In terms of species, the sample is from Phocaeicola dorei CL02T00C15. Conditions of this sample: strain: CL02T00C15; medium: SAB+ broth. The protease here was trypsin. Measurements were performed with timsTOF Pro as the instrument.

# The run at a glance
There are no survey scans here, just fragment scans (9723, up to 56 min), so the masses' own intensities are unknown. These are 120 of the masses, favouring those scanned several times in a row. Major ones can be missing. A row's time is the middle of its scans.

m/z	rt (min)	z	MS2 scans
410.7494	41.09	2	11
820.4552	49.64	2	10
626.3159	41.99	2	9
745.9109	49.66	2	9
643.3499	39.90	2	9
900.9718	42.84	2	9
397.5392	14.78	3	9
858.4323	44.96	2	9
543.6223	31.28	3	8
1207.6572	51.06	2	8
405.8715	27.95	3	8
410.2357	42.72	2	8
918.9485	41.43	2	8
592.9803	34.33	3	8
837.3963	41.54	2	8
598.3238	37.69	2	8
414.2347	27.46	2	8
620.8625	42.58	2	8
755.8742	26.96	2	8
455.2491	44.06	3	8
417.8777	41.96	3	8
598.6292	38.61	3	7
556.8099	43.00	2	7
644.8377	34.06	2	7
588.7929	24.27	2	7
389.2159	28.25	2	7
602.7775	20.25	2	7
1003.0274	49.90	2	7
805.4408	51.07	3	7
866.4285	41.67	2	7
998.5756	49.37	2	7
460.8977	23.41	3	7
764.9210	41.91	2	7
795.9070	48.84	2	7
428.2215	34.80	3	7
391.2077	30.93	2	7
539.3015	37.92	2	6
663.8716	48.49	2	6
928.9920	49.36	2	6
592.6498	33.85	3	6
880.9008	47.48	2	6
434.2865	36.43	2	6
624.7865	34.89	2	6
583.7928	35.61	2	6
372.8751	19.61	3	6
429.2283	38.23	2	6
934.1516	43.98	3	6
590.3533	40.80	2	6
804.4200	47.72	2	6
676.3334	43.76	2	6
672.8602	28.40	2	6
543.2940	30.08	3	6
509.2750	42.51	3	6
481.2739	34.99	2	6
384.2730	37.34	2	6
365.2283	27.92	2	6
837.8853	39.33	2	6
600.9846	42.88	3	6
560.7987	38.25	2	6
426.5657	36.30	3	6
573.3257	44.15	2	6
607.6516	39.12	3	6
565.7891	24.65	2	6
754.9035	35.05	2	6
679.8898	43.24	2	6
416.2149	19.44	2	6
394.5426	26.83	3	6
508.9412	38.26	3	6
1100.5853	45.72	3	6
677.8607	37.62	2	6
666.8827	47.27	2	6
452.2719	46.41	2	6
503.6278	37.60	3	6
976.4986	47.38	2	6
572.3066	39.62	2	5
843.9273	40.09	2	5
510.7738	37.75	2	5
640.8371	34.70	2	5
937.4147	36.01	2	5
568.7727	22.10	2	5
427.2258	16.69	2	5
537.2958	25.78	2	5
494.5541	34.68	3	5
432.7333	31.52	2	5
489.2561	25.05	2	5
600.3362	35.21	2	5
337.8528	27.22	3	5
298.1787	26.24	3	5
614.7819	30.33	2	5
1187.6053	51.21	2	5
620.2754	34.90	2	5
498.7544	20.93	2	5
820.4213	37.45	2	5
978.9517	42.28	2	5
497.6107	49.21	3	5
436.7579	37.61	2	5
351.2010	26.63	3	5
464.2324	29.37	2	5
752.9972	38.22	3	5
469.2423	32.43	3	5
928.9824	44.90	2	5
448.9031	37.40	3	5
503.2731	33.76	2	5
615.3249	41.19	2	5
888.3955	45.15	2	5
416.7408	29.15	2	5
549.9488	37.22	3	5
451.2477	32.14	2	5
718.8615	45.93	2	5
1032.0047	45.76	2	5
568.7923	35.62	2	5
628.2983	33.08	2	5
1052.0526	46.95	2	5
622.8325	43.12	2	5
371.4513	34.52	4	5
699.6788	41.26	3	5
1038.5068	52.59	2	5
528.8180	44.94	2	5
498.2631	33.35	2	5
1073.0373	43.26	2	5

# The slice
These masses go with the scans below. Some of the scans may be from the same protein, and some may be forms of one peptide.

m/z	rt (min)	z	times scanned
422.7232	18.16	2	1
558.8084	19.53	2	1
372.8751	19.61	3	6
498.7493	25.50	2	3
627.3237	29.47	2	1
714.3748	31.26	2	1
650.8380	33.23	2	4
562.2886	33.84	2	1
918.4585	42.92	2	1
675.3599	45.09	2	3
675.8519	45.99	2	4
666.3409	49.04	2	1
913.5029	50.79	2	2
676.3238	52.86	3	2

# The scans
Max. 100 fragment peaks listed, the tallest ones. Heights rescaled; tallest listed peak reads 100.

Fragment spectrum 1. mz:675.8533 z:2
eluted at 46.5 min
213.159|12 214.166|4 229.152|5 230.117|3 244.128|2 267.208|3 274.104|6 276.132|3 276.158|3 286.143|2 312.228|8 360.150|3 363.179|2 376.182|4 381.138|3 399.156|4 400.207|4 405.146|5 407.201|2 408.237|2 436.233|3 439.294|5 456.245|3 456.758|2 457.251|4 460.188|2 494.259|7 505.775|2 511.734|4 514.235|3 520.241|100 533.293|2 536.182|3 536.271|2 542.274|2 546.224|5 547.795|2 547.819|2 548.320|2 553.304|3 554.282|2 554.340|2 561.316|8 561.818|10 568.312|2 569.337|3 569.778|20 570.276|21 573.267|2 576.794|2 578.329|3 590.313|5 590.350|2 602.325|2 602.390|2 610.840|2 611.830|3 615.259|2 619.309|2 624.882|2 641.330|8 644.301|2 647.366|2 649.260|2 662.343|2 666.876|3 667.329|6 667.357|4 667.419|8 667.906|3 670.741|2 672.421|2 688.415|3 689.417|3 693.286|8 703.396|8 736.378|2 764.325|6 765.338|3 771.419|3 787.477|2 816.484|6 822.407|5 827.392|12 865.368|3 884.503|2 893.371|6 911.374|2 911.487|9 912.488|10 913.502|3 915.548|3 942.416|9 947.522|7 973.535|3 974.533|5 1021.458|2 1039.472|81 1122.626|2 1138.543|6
Matched peaks: y2 at 276.16; y4 at 494.26; y5 at 641.33; y7 at 827.39; y8 at 942.42; y9 at 1039.47; y9^2+ at 520.24; y10 at 1138.54; y10^2+ at 569.78; b2 at 213.16; b3 at 312.23; y9-H2O at 1021.46; internal PN(deam)GEFF at 693.29; y10^2+ M+1 at 570.28
Call: VLVPN(deam)GEFFAEK (confident, 99%)
Protein: RNA polymerase subunit sigma-54 (raiA, A0A076IZ70)

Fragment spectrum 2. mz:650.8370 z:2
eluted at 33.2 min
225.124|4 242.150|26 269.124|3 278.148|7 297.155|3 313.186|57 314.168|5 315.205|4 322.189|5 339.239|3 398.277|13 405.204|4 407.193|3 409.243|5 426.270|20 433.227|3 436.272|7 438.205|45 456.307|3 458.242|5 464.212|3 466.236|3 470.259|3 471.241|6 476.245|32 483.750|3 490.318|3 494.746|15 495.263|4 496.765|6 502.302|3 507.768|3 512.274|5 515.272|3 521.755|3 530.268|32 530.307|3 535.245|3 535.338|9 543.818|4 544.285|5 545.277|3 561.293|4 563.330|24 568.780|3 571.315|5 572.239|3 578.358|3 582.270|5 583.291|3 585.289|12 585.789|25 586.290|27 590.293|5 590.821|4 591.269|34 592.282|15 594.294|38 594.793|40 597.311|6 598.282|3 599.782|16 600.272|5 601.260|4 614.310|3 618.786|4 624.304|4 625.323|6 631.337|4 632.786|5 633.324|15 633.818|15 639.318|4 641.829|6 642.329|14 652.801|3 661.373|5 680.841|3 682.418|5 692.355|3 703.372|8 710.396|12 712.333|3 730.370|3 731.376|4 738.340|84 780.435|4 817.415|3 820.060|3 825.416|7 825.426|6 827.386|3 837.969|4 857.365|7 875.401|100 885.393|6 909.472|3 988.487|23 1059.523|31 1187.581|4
Matched peaks: y3 at 405.20; y4 at 476.25; y5 at 591.27; y6 at 738.34; y7 at 875.40; y7^2+ at 438.21; y8 at 988.49; y8^2+ at 494.75; y9 at 1059.52; y9^2+ at 530.27; y10 at 1187.58; y10^2+ at 594.29; b2 at 242.15; b3 at 313.19; b4 at 426.27; b5 at 563.33; b6 at 710.40; b7 at 825.43; y4-H2O at 458.24; y9-NH3^2+ at 521.76; y10-H2O^2+ at 585.29; b2-NH3 at 225.12; b4-NH3 at 409.24; a4 at 398.28; a5 at 535.34; precursor-H2O^2+ at 641.83; precursor-NH3^2+ at 642.33; internal AIH at 322.19; y10^2+ M+1 at 594.79
Call: IQAIHFDATER (confident, 99%)
Protein: RNA polymerase subunit sigma-54 (raiA, A0A076IZ70)

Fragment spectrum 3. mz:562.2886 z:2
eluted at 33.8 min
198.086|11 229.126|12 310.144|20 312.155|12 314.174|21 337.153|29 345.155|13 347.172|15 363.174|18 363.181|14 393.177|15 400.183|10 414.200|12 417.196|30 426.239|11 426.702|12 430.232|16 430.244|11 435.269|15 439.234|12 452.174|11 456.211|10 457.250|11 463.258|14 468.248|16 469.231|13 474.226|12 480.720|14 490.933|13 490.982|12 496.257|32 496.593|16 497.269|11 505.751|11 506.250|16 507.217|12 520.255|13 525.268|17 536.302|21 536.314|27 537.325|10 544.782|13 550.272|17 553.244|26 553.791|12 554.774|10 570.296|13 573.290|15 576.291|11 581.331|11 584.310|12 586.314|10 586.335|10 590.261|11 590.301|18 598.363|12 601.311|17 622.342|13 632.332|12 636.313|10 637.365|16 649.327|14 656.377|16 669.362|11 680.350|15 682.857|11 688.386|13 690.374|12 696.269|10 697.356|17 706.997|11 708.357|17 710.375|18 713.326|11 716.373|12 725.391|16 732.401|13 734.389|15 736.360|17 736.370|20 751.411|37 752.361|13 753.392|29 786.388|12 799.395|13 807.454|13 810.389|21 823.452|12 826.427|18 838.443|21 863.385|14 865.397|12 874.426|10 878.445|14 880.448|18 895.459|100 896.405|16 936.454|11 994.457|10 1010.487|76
Matched peaks: y3 at 435.27; y4 at 536.31; y5 at 637.37; y6 at 751.41; y7 at 838.44; y8 at 895.46; y9 at 1010.49; y9^2+ at 505.75; y6-NH3 at 734.39; y8-NH3 at 878.45; y8-H2O^2+ at 439.23
Call: IDGSNTTFLR (confident, 99%)
Protein: Dihydroorotate dehydrogenase B (NAD(+)), electron transfer subunit (pyrK, A0AA37KK38)

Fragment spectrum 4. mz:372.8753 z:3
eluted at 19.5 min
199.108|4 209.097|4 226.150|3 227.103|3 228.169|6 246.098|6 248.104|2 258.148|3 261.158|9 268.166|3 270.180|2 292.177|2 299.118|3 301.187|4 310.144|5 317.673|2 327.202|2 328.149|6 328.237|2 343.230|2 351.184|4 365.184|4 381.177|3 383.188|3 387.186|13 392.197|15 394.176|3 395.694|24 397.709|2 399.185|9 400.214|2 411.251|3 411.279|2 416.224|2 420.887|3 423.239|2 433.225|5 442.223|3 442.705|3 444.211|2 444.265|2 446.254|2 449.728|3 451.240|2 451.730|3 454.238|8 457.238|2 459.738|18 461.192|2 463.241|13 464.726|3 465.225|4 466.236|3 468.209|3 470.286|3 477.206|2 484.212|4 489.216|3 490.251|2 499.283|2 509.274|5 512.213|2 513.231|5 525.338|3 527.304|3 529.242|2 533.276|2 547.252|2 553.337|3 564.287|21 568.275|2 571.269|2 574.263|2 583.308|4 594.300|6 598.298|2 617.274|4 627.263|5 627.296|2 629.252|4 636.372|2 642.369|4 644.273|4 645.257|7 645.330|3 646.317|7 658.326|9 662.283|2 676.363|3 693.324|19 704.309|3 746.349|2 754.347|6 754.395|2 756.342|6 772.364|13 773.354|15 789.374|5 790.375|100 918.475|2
Matched peaks: y2 at 261.16; y3 at 392.20; y4 at 463.24; y5 at 564.29; y6 at 693.32; y7 at 790.38; y7^2+ at 395.69; y8 at 918.48; y8^2+ at 459.74; y9^2+ at 509.27; b5 at 553.34; y5-NH3 at 547.25; y7-H2O at 772.36; y7-NH3 at 773.35; y7-NH3^2+ at 387.19; b5-H2O^2+ at 268.17; b6-H2O at 636.37; a5 at 525.34; internal PE-CO at 199.11; internal PE at 227.10; internal PET-H2O at 310.14; internal PET at 328.15; internal PETAMN at 644.27
Call: VVKPETAMNK (confident, 99%)
Protein: RNA polymerase subunit sigma-54 (raiA, A0A076IZ70)

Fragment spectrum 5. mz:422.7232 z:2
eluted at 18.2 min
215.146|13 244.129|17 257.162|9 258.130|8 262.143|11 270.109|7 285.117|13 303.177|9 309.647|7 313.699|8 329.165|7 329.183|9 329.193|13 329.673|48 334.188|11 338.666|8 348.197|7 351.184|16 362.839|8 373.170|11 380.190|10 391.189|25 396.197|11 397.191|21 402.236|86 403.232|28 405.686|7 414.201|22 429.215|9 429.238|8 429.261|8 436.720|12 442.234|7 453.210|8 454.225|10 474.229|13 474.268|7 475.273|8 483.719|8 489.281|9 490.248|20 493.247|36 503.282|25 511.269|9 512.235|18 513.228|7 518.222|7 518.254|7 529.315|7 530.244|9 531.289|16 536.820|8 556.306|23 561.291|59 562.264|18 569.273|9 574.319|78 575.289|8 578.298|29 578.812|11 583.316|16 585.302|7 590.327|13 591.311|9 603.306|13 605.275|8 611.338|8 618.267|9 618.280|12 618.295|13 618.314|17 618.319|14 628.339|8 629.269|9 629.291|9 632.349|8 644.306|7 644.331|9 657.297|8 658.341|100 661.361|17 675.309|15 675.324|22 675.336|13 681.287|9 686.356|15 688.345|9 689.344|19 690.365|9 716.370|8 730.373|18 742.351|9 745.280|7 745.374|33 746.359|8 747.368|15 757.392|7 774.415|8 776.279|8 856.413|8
Matched peaks: y2 at 262.14; y3 at 391.19; y4 at 490.25; y5 at 561.29; y6 at 658.34; y6^2+ at 329.67; y7 at 745.37; b6 at 583.32; y2-H2O at 244.13; y3-H2O at 373.17; internal PAVED at 512.24
Call: VSPAVEDK (fairly confident, 95%)
Protein: Efflux RND transporter periplasmic adaptor subunit (FSA04_20930, A0A5C6K2L0)

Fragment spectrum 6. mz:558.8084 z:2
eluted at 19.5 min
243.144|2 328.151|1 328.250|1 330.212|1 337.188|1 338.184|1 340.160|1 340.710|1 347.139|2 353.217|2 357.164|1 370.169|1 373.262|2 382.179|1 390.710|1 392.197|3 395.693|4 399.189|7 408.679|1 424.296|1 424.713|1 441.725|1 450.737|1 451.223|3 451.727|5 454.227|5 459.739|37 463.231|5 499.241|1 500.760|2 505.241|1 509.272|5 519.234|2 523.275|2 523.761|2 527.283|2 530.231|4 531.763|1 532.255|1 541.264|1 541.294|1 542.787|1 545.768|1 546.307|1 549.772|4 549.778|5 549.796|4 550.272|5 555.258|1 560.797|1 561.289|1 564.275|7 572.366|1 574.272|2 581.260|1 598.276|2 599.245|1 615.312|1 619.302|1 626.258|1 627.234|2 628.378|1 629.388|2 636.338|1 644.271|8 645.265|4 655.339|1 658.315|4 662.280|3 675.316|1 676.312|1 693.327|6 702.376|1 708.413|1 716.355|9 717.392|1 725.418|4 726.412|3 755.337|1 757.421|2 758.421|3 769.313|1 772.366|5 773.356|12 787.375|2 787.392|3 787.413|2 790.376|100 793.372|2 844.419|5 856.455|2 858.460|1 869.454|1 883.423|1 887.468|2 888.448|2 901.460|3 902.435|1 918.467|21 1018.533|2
The same neutral mass as scan 4, at another charge and at about the same time. Shared peaks include scan 4's y4, y5, y6, y7, y7^2+, y8, y8^2+ and y9^2+.
Matched peaks: y3 at 392.20; y4 at 463.23; y5 at 564.28; y6 at 693.33; y7 at 790.38; y7^2+ at 395.69; y8 at 918.47; y8^2+ at 459.74; y9^2+ at 509.27; b4 at 424.30; b7 at 725.42; b8 at 856.46; y2-H2O at 243.14; y6-H2O at 675.32; y7-H2O at 772.37; y7-NH3 at 773.36; y8-NH3 at 901.46; y8-H2O^2+ at 450.74; y8-NH3^2+ at 451.22; y9-NH3^2+ at 500.76; precursor-H2O^2+ at 549.80; internal PET at 328.15; internal PETA at 399.19; internal PETAM at 530.23; internal PETAMN at 644.27
Call: VVKPETAMNK (confident, 99%)
Protein: RNA polymerase subunit sigma-54 (raiA, A0A076IZ70)

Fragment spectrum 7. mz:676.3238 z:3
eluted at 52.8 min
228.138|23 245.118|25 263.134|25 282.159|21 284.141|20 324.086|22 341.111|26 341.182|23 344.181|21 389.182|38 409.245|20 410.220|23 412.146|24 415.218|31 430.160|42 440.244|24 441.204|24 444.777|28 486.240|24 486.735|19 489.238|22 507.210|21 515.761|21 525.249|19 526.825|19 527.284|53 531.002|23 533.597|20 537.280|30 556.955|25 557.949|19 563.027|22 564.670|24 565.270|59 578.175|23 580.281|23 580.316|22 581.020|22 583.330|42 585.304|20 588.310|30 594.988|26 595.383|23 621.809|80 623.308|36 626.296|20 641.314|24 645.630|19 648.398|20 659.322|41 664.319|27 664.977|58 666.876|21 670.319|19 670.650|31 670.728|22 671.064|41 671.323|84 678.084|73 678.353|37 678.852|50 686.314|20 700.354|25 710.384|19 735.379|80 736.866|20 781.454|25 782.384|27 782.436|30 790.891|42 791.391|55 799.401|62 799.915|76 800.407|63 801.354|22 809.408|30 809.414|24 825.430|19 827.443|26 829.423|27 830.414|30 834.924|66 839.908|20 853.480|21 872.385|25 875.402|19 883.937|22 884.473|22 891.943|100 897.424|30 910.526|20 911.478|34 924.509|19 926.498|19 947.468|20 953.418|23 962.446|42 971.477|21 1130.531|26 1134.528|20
Matched peaks: y6 at 801.35; y7 at 872.39; y8 at 971.48; y8^2+ at 486.24; y10^2+ at 565.27; y11^2+ at 621.81; y12^2+ at 678.35; y13^2+ at 735.38; y14^2+ at 799.40; y15^2+ at 834.92; y15^3+ at 556.96; y16^2+ at 891.94; b4 at 430.16; y14-NH3^2+ at 790.89; y17-H2O^2+ at 947.47; b3-H2O at 341.11; b4-H2O at 412.15; precursor-H2O^3+ at 670.32; precursor-NH3^3+ at 670.65; y12^2+ M+1 at 678.85; y14-NH3^2+ M+1 at 791.39
Call: DENAQNIISAVAHEMEQK (confident, 99%)
Protein: DUF4136 domain-containing protein (FSA04_00535, A0A5C6K2T9)

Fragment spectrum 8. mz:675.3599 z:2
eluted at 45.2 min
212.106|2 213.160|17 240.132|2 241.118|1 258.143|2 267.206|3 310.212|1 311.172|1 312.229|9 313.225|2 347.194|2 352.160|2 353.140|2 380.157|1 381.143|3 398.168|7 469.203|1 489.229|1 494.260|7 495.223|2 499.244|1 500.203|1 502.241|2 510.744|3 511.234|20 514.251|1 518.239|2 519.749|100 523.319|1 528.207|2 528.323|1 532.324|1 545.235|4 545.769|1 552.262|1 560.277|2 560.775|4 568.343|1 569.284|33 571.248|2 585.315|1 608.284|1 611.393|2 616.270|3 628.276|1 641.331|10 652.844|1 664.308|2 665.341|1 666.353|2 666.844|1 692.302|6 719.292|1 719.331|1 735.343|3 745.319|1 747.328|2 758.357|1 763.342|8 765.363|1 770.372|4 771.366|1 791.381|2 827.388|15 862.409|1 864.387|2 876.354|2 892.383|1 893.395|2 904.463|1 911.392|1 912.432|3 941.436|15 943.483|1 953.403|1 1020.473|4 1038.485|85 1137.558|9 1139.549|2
Relative to scan 1, the neutral mass is about 0.99 Da lighter. Recurring here: that scan's b2, b3, y4, y5 and y7. Shifted by that mass, divided by the ion's charge: scan 1's y8 to 941.44, y9 to 1038.49, y9^2+ to 519.75, y10 to 1137.56, y10^2+ to 569.28.
Matched peaks: y3 at 347.19; y4 at 494.26; y5 at 641.33; y6 at 770.37; y7 at 827.39; y8 at 941.44; y9 at 1038.49; y9^2+ at 519.75; y10 at 1137.56; y10^2+ at 569.28; b2 at 213.16; b3 at 312.23; b5 at 523.32; y2-H2O at 258.14; y9-H2O at 1020.47; y9-H2O^2+ at 510.74; y9-NH3^2+ at 511.23; y10-H2O^2+ at 560.28; y10-NH3^2+ at 560.78; precursor-H2O^2+ at 666.35; precursor-NH3^2+ at 666.84; internal LVP at 310.21; internal VPN at 311.17; internal PNGE at 398.17; internal EFFA at 495.22; internal PNGEF at 545.24; internal PNGEFF at 692.30
Call: VLVPNGEFFAEK (confident, 99%)
Protein: RNA polymerase subunit sigma-54 (raiA, A0A076IZ70)

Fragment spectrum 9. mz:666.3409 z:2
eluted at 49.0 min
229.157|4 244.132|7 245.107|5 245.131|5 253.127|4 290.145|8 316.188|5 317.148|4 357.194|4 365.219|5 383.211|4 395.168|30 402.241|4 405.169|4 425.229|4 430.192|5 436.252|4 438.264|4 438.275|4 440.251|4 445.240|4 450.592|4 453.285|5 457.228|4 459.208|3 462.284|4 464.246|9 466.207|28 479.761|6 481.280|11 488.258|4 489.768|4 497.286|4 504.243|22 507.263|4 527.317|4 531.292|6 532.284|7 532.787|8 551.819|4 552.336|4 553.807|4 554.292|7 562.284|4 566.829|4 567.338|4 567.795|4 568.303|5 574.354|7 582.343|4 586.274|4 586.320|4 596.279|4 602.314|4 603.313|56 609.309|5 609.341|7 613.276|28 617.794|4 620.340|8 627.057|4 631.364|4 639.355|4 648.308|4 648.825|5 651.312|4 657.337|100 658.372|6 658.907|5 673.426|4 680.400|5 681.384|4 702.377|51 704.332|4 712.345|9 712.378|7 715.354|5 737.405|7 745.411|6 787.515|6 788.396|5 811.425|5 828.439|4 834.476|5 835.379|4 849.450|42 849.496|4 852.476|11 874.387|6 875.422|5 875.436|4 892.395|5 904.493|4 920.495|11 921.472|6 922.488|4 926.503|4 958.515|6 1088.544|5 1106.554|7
Matched peaks: y2 at 290.15; y3 at 405.17; y4 at 504.24; y5 at 603.31; y6 at 702.38; y7 at 849.45; y7^2+ at 425.23; y8 at 920.50; y9 at 1106.55; y10^2+ at 602.31; b7 at 828.44; y5-NH3 at 586.27; y9-H2O at 1088.54; b3-NH3 at 395.17; b4-NH3 at 466.21; b5-NH3 at 613.28; b6-NH3 at 712.35; b7-NH3 at 811.43; precursor-H2O^2+ at 657.34
Call: QPWAFVVVDDR (confident, 99%)
Protein: Nitroreductase family protein (DWW04_04780, A0A0K2HLE7)

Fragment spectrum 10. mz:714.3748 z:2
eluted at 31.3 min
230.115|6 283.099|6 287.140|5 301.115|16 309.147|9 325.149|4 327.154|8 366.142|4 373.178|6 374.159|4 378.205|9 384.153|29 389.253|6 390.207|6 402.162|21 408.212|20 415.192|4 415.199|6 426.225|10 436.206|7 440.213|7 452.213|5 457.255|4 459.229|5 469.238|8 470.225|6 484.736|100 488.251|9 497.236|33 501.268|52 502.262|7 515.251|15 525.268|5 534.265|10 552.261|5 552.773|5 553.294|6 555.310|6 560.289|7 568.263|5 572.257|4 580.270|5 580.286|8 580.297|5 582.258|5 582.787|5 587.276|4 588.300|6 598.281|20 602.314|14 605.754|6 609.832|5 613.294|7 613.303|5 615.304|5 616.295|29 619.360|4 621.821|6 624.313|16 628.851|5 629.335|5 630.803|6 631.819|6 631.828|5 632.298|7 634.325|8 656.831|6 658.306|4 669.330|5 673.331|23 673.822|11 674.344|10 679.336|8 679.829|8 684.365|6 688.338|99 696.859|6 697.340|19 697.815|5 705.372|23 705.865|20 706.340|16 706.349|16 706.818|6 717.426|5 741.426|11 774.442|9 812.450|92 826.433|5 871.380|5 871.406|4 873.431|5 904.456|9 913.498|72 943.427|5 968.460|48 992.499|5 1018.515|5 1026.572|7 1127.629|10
Matched peaks: y4 at 501.27; y5 at 602.31; y7 at 812.45; y8 at 913.50; y8^2+ at 457.26; y9 at 1026.57; y10 at 1127.63; b3 at 301.12; b4 at 402.16; b5 at 515.25; b6 at 616.30; b8 at 826.43; y10-H2O^2+ at 555.31; b3-H2O at 283.10; b4-H2O at 384.15; b5-H2O at 497.24; b6-H2O at 598.28; a6 at 588.30; precursor-H2O^2+ at 705.37; precursor-NH3^2+ at 705.87
Call: DGQTITPITPEQK (confident, 99%)
Protein: Efflux RND transporter periplasmic adaptor subunit (GKD17_17590, A0A858XQL2)

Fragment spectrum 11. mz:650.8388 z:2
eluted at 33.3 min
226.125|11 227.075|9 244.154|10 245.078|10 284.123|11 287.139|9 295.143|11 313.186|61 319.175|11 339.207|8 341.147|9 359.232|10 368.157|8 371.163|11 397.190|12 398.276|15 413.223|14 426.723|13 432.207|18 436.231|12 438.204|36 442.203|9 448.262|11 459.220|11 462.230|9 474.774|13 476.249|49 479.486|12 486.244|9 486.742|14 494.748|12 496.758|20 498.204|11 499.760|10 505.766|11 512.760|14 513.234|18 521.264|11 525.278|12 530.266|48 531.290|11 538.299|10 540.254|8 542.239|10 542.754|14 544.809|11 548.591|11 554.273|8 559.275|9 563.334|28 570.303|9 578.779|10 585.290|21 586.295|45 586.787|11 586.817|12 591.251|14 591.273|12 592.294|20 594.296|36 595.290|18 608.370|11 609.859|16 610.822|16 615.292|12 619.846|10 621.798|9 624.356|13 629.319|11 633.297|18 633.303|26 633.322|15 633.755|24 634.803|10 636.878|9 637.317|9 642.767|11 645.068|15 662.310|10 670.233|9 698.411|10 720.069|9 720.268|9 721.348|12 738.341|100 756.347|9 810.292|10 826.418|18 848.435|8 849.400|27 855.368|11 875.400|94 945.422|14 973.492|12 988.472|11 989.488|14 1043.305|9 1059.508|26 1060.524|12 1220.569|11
The same precursor as scan 2 and at about the same time. Recurring here: scan 2's y6, y7, y7^2+, y8, y8^2+, y9, y9^2+ and y10^2+.
Matched peaks: y4 at 476.25; y5 at 591.27; y6 at 738.34; y7 at 875.40; y7^2+ at 438.20; y8 at 988.47; y8^2+ at 494.75; y9 at 1059.51; y9^2+ at 530.27; y10^2+ at 594.30; b3 at 313.19; b5 at 563.33; b7^2+ at 413.22; y2-NH3 at 287.14; y4-NH3 at 459.22; y9-H2O^2+ at 521.26; y10-H2O^2+ at 585.29
Call: IQAIHFDATER (confident, 99%)
Protein: RNA polymerase subunit sigma-54 (raiA, A0A076IZ70)

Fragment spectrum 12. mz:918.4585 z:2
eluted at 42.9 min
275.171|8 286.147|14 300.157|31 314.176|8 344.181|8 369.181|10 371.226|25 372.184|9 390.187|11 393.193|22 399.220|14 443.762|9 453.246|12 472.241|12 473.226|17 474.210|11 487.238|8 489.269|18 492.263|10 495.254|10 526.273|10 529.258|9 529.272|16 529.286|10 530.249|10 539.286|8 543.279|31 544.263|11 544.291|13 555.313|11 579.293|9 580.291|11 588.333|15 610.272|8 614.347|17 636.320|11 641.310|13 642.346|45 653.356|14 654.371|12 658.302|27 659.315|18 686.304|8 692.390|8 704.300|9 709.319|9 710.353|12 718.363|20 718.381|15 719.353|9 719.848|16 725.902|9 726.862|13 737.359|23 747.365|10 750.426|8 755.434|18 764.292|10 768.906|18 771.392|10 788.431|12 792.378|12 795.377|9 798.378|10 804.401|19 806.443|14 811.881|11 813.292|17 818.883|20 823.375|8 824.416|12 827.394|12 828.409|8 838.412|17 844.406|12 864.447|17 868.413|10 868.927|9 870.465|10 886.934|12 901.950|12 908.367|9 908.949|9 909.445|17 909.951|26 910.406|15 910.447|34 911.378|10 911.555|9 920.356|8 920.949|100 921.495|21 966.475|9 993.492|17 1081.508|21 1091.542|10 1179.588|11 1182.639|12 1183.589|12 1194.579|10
Matched peaks: y3 at 393.19; y4 at 492.26; y5 at 579.29; y6 at 636.32; y7 at 737.36; y8 at 838.41; y9 at 966.48; y10 at 1081.51; y11 at 1194.58; y14^2+ at 719.35; y16^2+ at 804.40; b3 at 300.16; b4 at 399.22; b6 at 543.28; b7 at 642.35; b8 at 755.43; b9 at 870.47; y14-H2O^2+ at 710.35; b12-NH3 at 1183.59; precursor-H2O^2+ at 909.45; precursor-NH3^2+ at 909.95; precursor-NH3^2+ M+1 at 910.45
Call: IDAVSGVIDQTTGSVSMR (confident, 99%)
Protein: Efflux RND transporter periplasmic adaptor subunit (GKD17_17590, A0A858XQL2)

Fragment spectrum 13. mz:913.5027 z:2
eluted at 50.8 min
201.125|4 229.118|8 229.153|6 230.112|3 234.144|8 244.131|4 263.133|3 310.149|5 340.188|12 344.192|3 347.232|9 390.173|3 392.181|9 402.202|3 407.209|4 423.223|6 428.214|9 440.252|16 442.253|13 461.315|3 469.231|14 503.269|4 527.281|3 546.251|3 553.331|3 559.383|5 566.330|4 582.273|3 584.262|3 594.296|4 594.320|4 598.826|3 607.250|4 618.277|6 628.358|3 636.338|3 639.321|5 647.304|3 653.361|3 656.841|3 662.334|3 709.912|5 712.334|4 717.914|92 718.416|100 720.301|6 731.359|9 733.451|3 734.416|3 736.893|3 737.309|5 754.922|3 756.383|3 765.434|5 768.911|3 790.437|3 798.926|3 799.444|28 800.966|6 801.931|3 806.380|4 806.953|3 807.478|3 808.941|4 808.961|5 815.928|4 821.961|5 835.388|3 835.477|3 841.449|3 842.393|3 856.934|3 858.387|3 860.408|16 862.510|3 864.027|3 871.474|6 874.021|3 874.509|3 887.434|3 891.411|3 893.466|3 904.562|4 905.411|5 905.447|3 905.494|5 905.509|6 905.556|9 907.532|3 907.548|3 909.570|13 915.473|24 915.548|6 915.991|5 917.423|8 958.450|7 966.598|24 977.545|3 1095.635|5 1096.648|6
Matched peaks: y2 at 234.14; y3 at 347.23; y5 at 559.38; y9 at 909.57; y10 at 966.60; y11 at 1095.64; y14^2+ at 717.91; y15^2+ at 799.44; b2 at 229.12; b3 at 392.18; b5 at 618.28; b6 at 731.36; b7 at 860.41; b8 at 917.42; y15-H2O^2+ at 790.44; b7-H2O at 842.39; a2 at 201.13; internal PEL at 340.19; internal PELE at 469.23; y14^2+ M+1 at 718.42; y11 M+1 at 1096.65
Call: DLYPELEGPGPVVIISK (confident, 99%)
Protein: Porin (DWW04_04325, A0A412ZID8)

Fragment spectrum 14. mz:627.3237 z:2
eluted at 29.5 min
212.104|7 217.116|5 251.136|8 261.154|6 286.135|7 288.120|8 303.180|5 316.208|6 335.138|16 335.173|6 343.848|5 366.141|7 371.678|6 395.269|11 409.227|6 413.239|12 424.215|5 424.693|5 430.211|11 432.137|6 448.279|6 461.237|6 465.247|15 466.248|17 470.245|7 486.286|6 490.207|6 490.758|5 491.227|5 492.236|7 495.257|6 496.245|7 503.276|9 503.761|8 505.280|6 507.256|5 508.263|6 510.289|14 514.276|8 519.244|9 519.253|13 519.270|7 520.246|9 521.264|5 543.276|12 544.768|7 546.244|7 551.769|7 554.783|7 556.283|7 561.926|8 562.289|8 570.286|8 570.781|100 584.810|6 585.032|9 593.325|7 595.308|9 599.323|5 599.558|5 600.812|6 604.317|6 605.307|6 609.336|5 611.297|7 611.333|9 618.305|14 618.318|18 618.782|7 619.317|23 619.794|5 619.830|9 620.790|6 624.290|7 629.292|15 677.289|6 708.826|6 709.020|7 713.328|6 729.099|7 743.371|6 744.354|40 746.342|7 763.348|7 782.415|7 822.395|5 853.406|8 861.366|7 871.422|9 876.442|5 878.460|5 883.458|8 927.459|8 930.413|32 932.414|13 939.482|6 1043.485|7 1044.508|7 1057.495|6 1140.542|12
Matched peaks: y6 at 744.35; y8 at 930.41; y9 at 1043.49; y10 at 1140.54; y10^2+ at 570.78; b4 at 395.27; b5 at 510.29; y5-H2O at 629.29; precursor-H2O^2+ at 618.32
Call: IPLADPEQNEK (confident, 98%)
Protein: Uridine phosphorylase (QNN11_15360, A0AA95KLZ3)

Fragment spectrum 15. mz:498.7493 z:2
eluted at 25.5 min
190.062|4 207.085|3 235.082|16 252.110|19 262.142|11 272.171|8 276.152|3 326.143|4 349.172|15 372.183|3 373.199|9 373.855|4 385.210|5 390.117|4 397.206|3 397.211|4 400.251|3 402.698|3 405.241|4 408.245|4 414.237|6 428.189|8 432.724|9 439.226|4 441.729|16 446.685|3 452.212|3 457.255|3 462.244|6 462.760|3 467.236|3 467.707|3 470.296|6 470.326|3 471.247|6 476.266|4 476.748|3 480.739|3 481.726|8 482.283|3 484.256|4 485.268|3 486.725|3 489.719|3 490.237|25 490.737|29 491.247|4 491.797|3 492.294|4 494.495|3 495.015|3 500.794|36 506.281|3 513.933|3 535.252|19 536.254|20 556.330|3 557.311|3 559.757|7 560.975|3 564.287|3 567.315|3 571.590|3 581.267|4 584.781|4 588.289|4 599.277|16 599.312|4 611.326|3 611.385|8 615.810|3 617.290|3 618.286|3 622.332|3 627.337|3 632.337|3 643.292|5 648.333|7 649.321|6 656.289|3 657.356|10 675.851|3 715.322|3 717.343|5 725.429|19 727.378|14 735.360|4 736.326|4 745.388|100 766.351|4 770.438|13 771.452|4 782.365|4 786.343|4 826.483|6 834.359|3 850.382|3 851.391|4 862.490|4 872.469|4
Matched peaks: y2 at 262.14; y3 at 349.17; y4 at 535.25; y6 at 745.39; y6^2+ at 373.20; y7^2+ at 441.73; b2 at 252.11; b4 at 462.24; b5 at 648.33; b6 at 735.36; b7 at 850.38; y6-H2O at 727.38; y7-H2O^2+ at 432.72; b2-NH3 at 235.08; b6-H2O at 717.34; precursor-NH3^2+ at 490.24; internal PIWS at 484.26; precursor-NH3^2+ M+1 at 490.74
Call: NHPIWSDK (confident, 99%)
Protein: S-ribosylhomocysteine lyase (luxS, A0A412ZCC2)

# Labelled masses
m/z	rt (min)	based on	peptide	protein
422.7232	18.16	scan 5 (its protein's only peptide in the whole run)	VSPAVEDK	Efflux RND transporter periplasmic adaptor subunit (A0A5C6K2L0) (rests on one peptide)
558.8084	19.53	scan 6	VVKPETAMNK	raiA
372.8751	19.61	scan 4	VVKPETAMNK	raiA
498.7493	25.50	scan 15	NHPIWSDK	luxS
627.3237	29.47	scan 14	IPLADPEQNEK	Uridine phosphorylase (A0AA95KLZ3)
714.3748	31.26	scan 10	DGQTITPITPEQK	Efflux RND transporter periplasmic adaptor subunit (A0A858XQL2)
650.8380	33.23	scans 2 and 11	IQAIHFDATER	raiA
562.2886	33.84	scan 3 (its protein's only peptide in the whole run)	IDGSNTTFLR	pyrK (rests on one peptide)
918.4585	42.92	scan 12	IDAVSGVIDQTTGSVSMR	Efflux RND transporter periplasmic adaptor subunit (A0A858XQL2)
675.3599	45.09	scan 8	VLVPNGEFFAEK	raiA
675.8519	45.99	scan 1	VLVPN(deam)GEFFAEK	raiA
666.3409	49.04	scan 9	QPWAFVVVDDR	Nitroreductase family protein (A0A0K2HLE7)
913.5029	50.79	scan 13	DLYPELEGPGPVVIISK	Porin (A0A412ZID8)
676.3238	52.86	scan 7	DENAQNIISAVAHEMEQK	DUF4136 domain-containing protein (A0A5C6K2T9)

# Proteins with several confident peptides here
- Scans 1, 2, 4, 6, 8 and 11: 3 peptides of RNA polymerase subunit sigma-54 (raiA, A0A076IZ70). These scans cover residues 5-15, 43-52 and 58-69 of its 99 residues.
- Scans 10 and 12: 2 peptides of Efflux RND transporter periplasmic adaptor subunit (GKD17_17590, A0A858XQL2). These scans cover residues 262-279 and 370-382 of its 403 residues.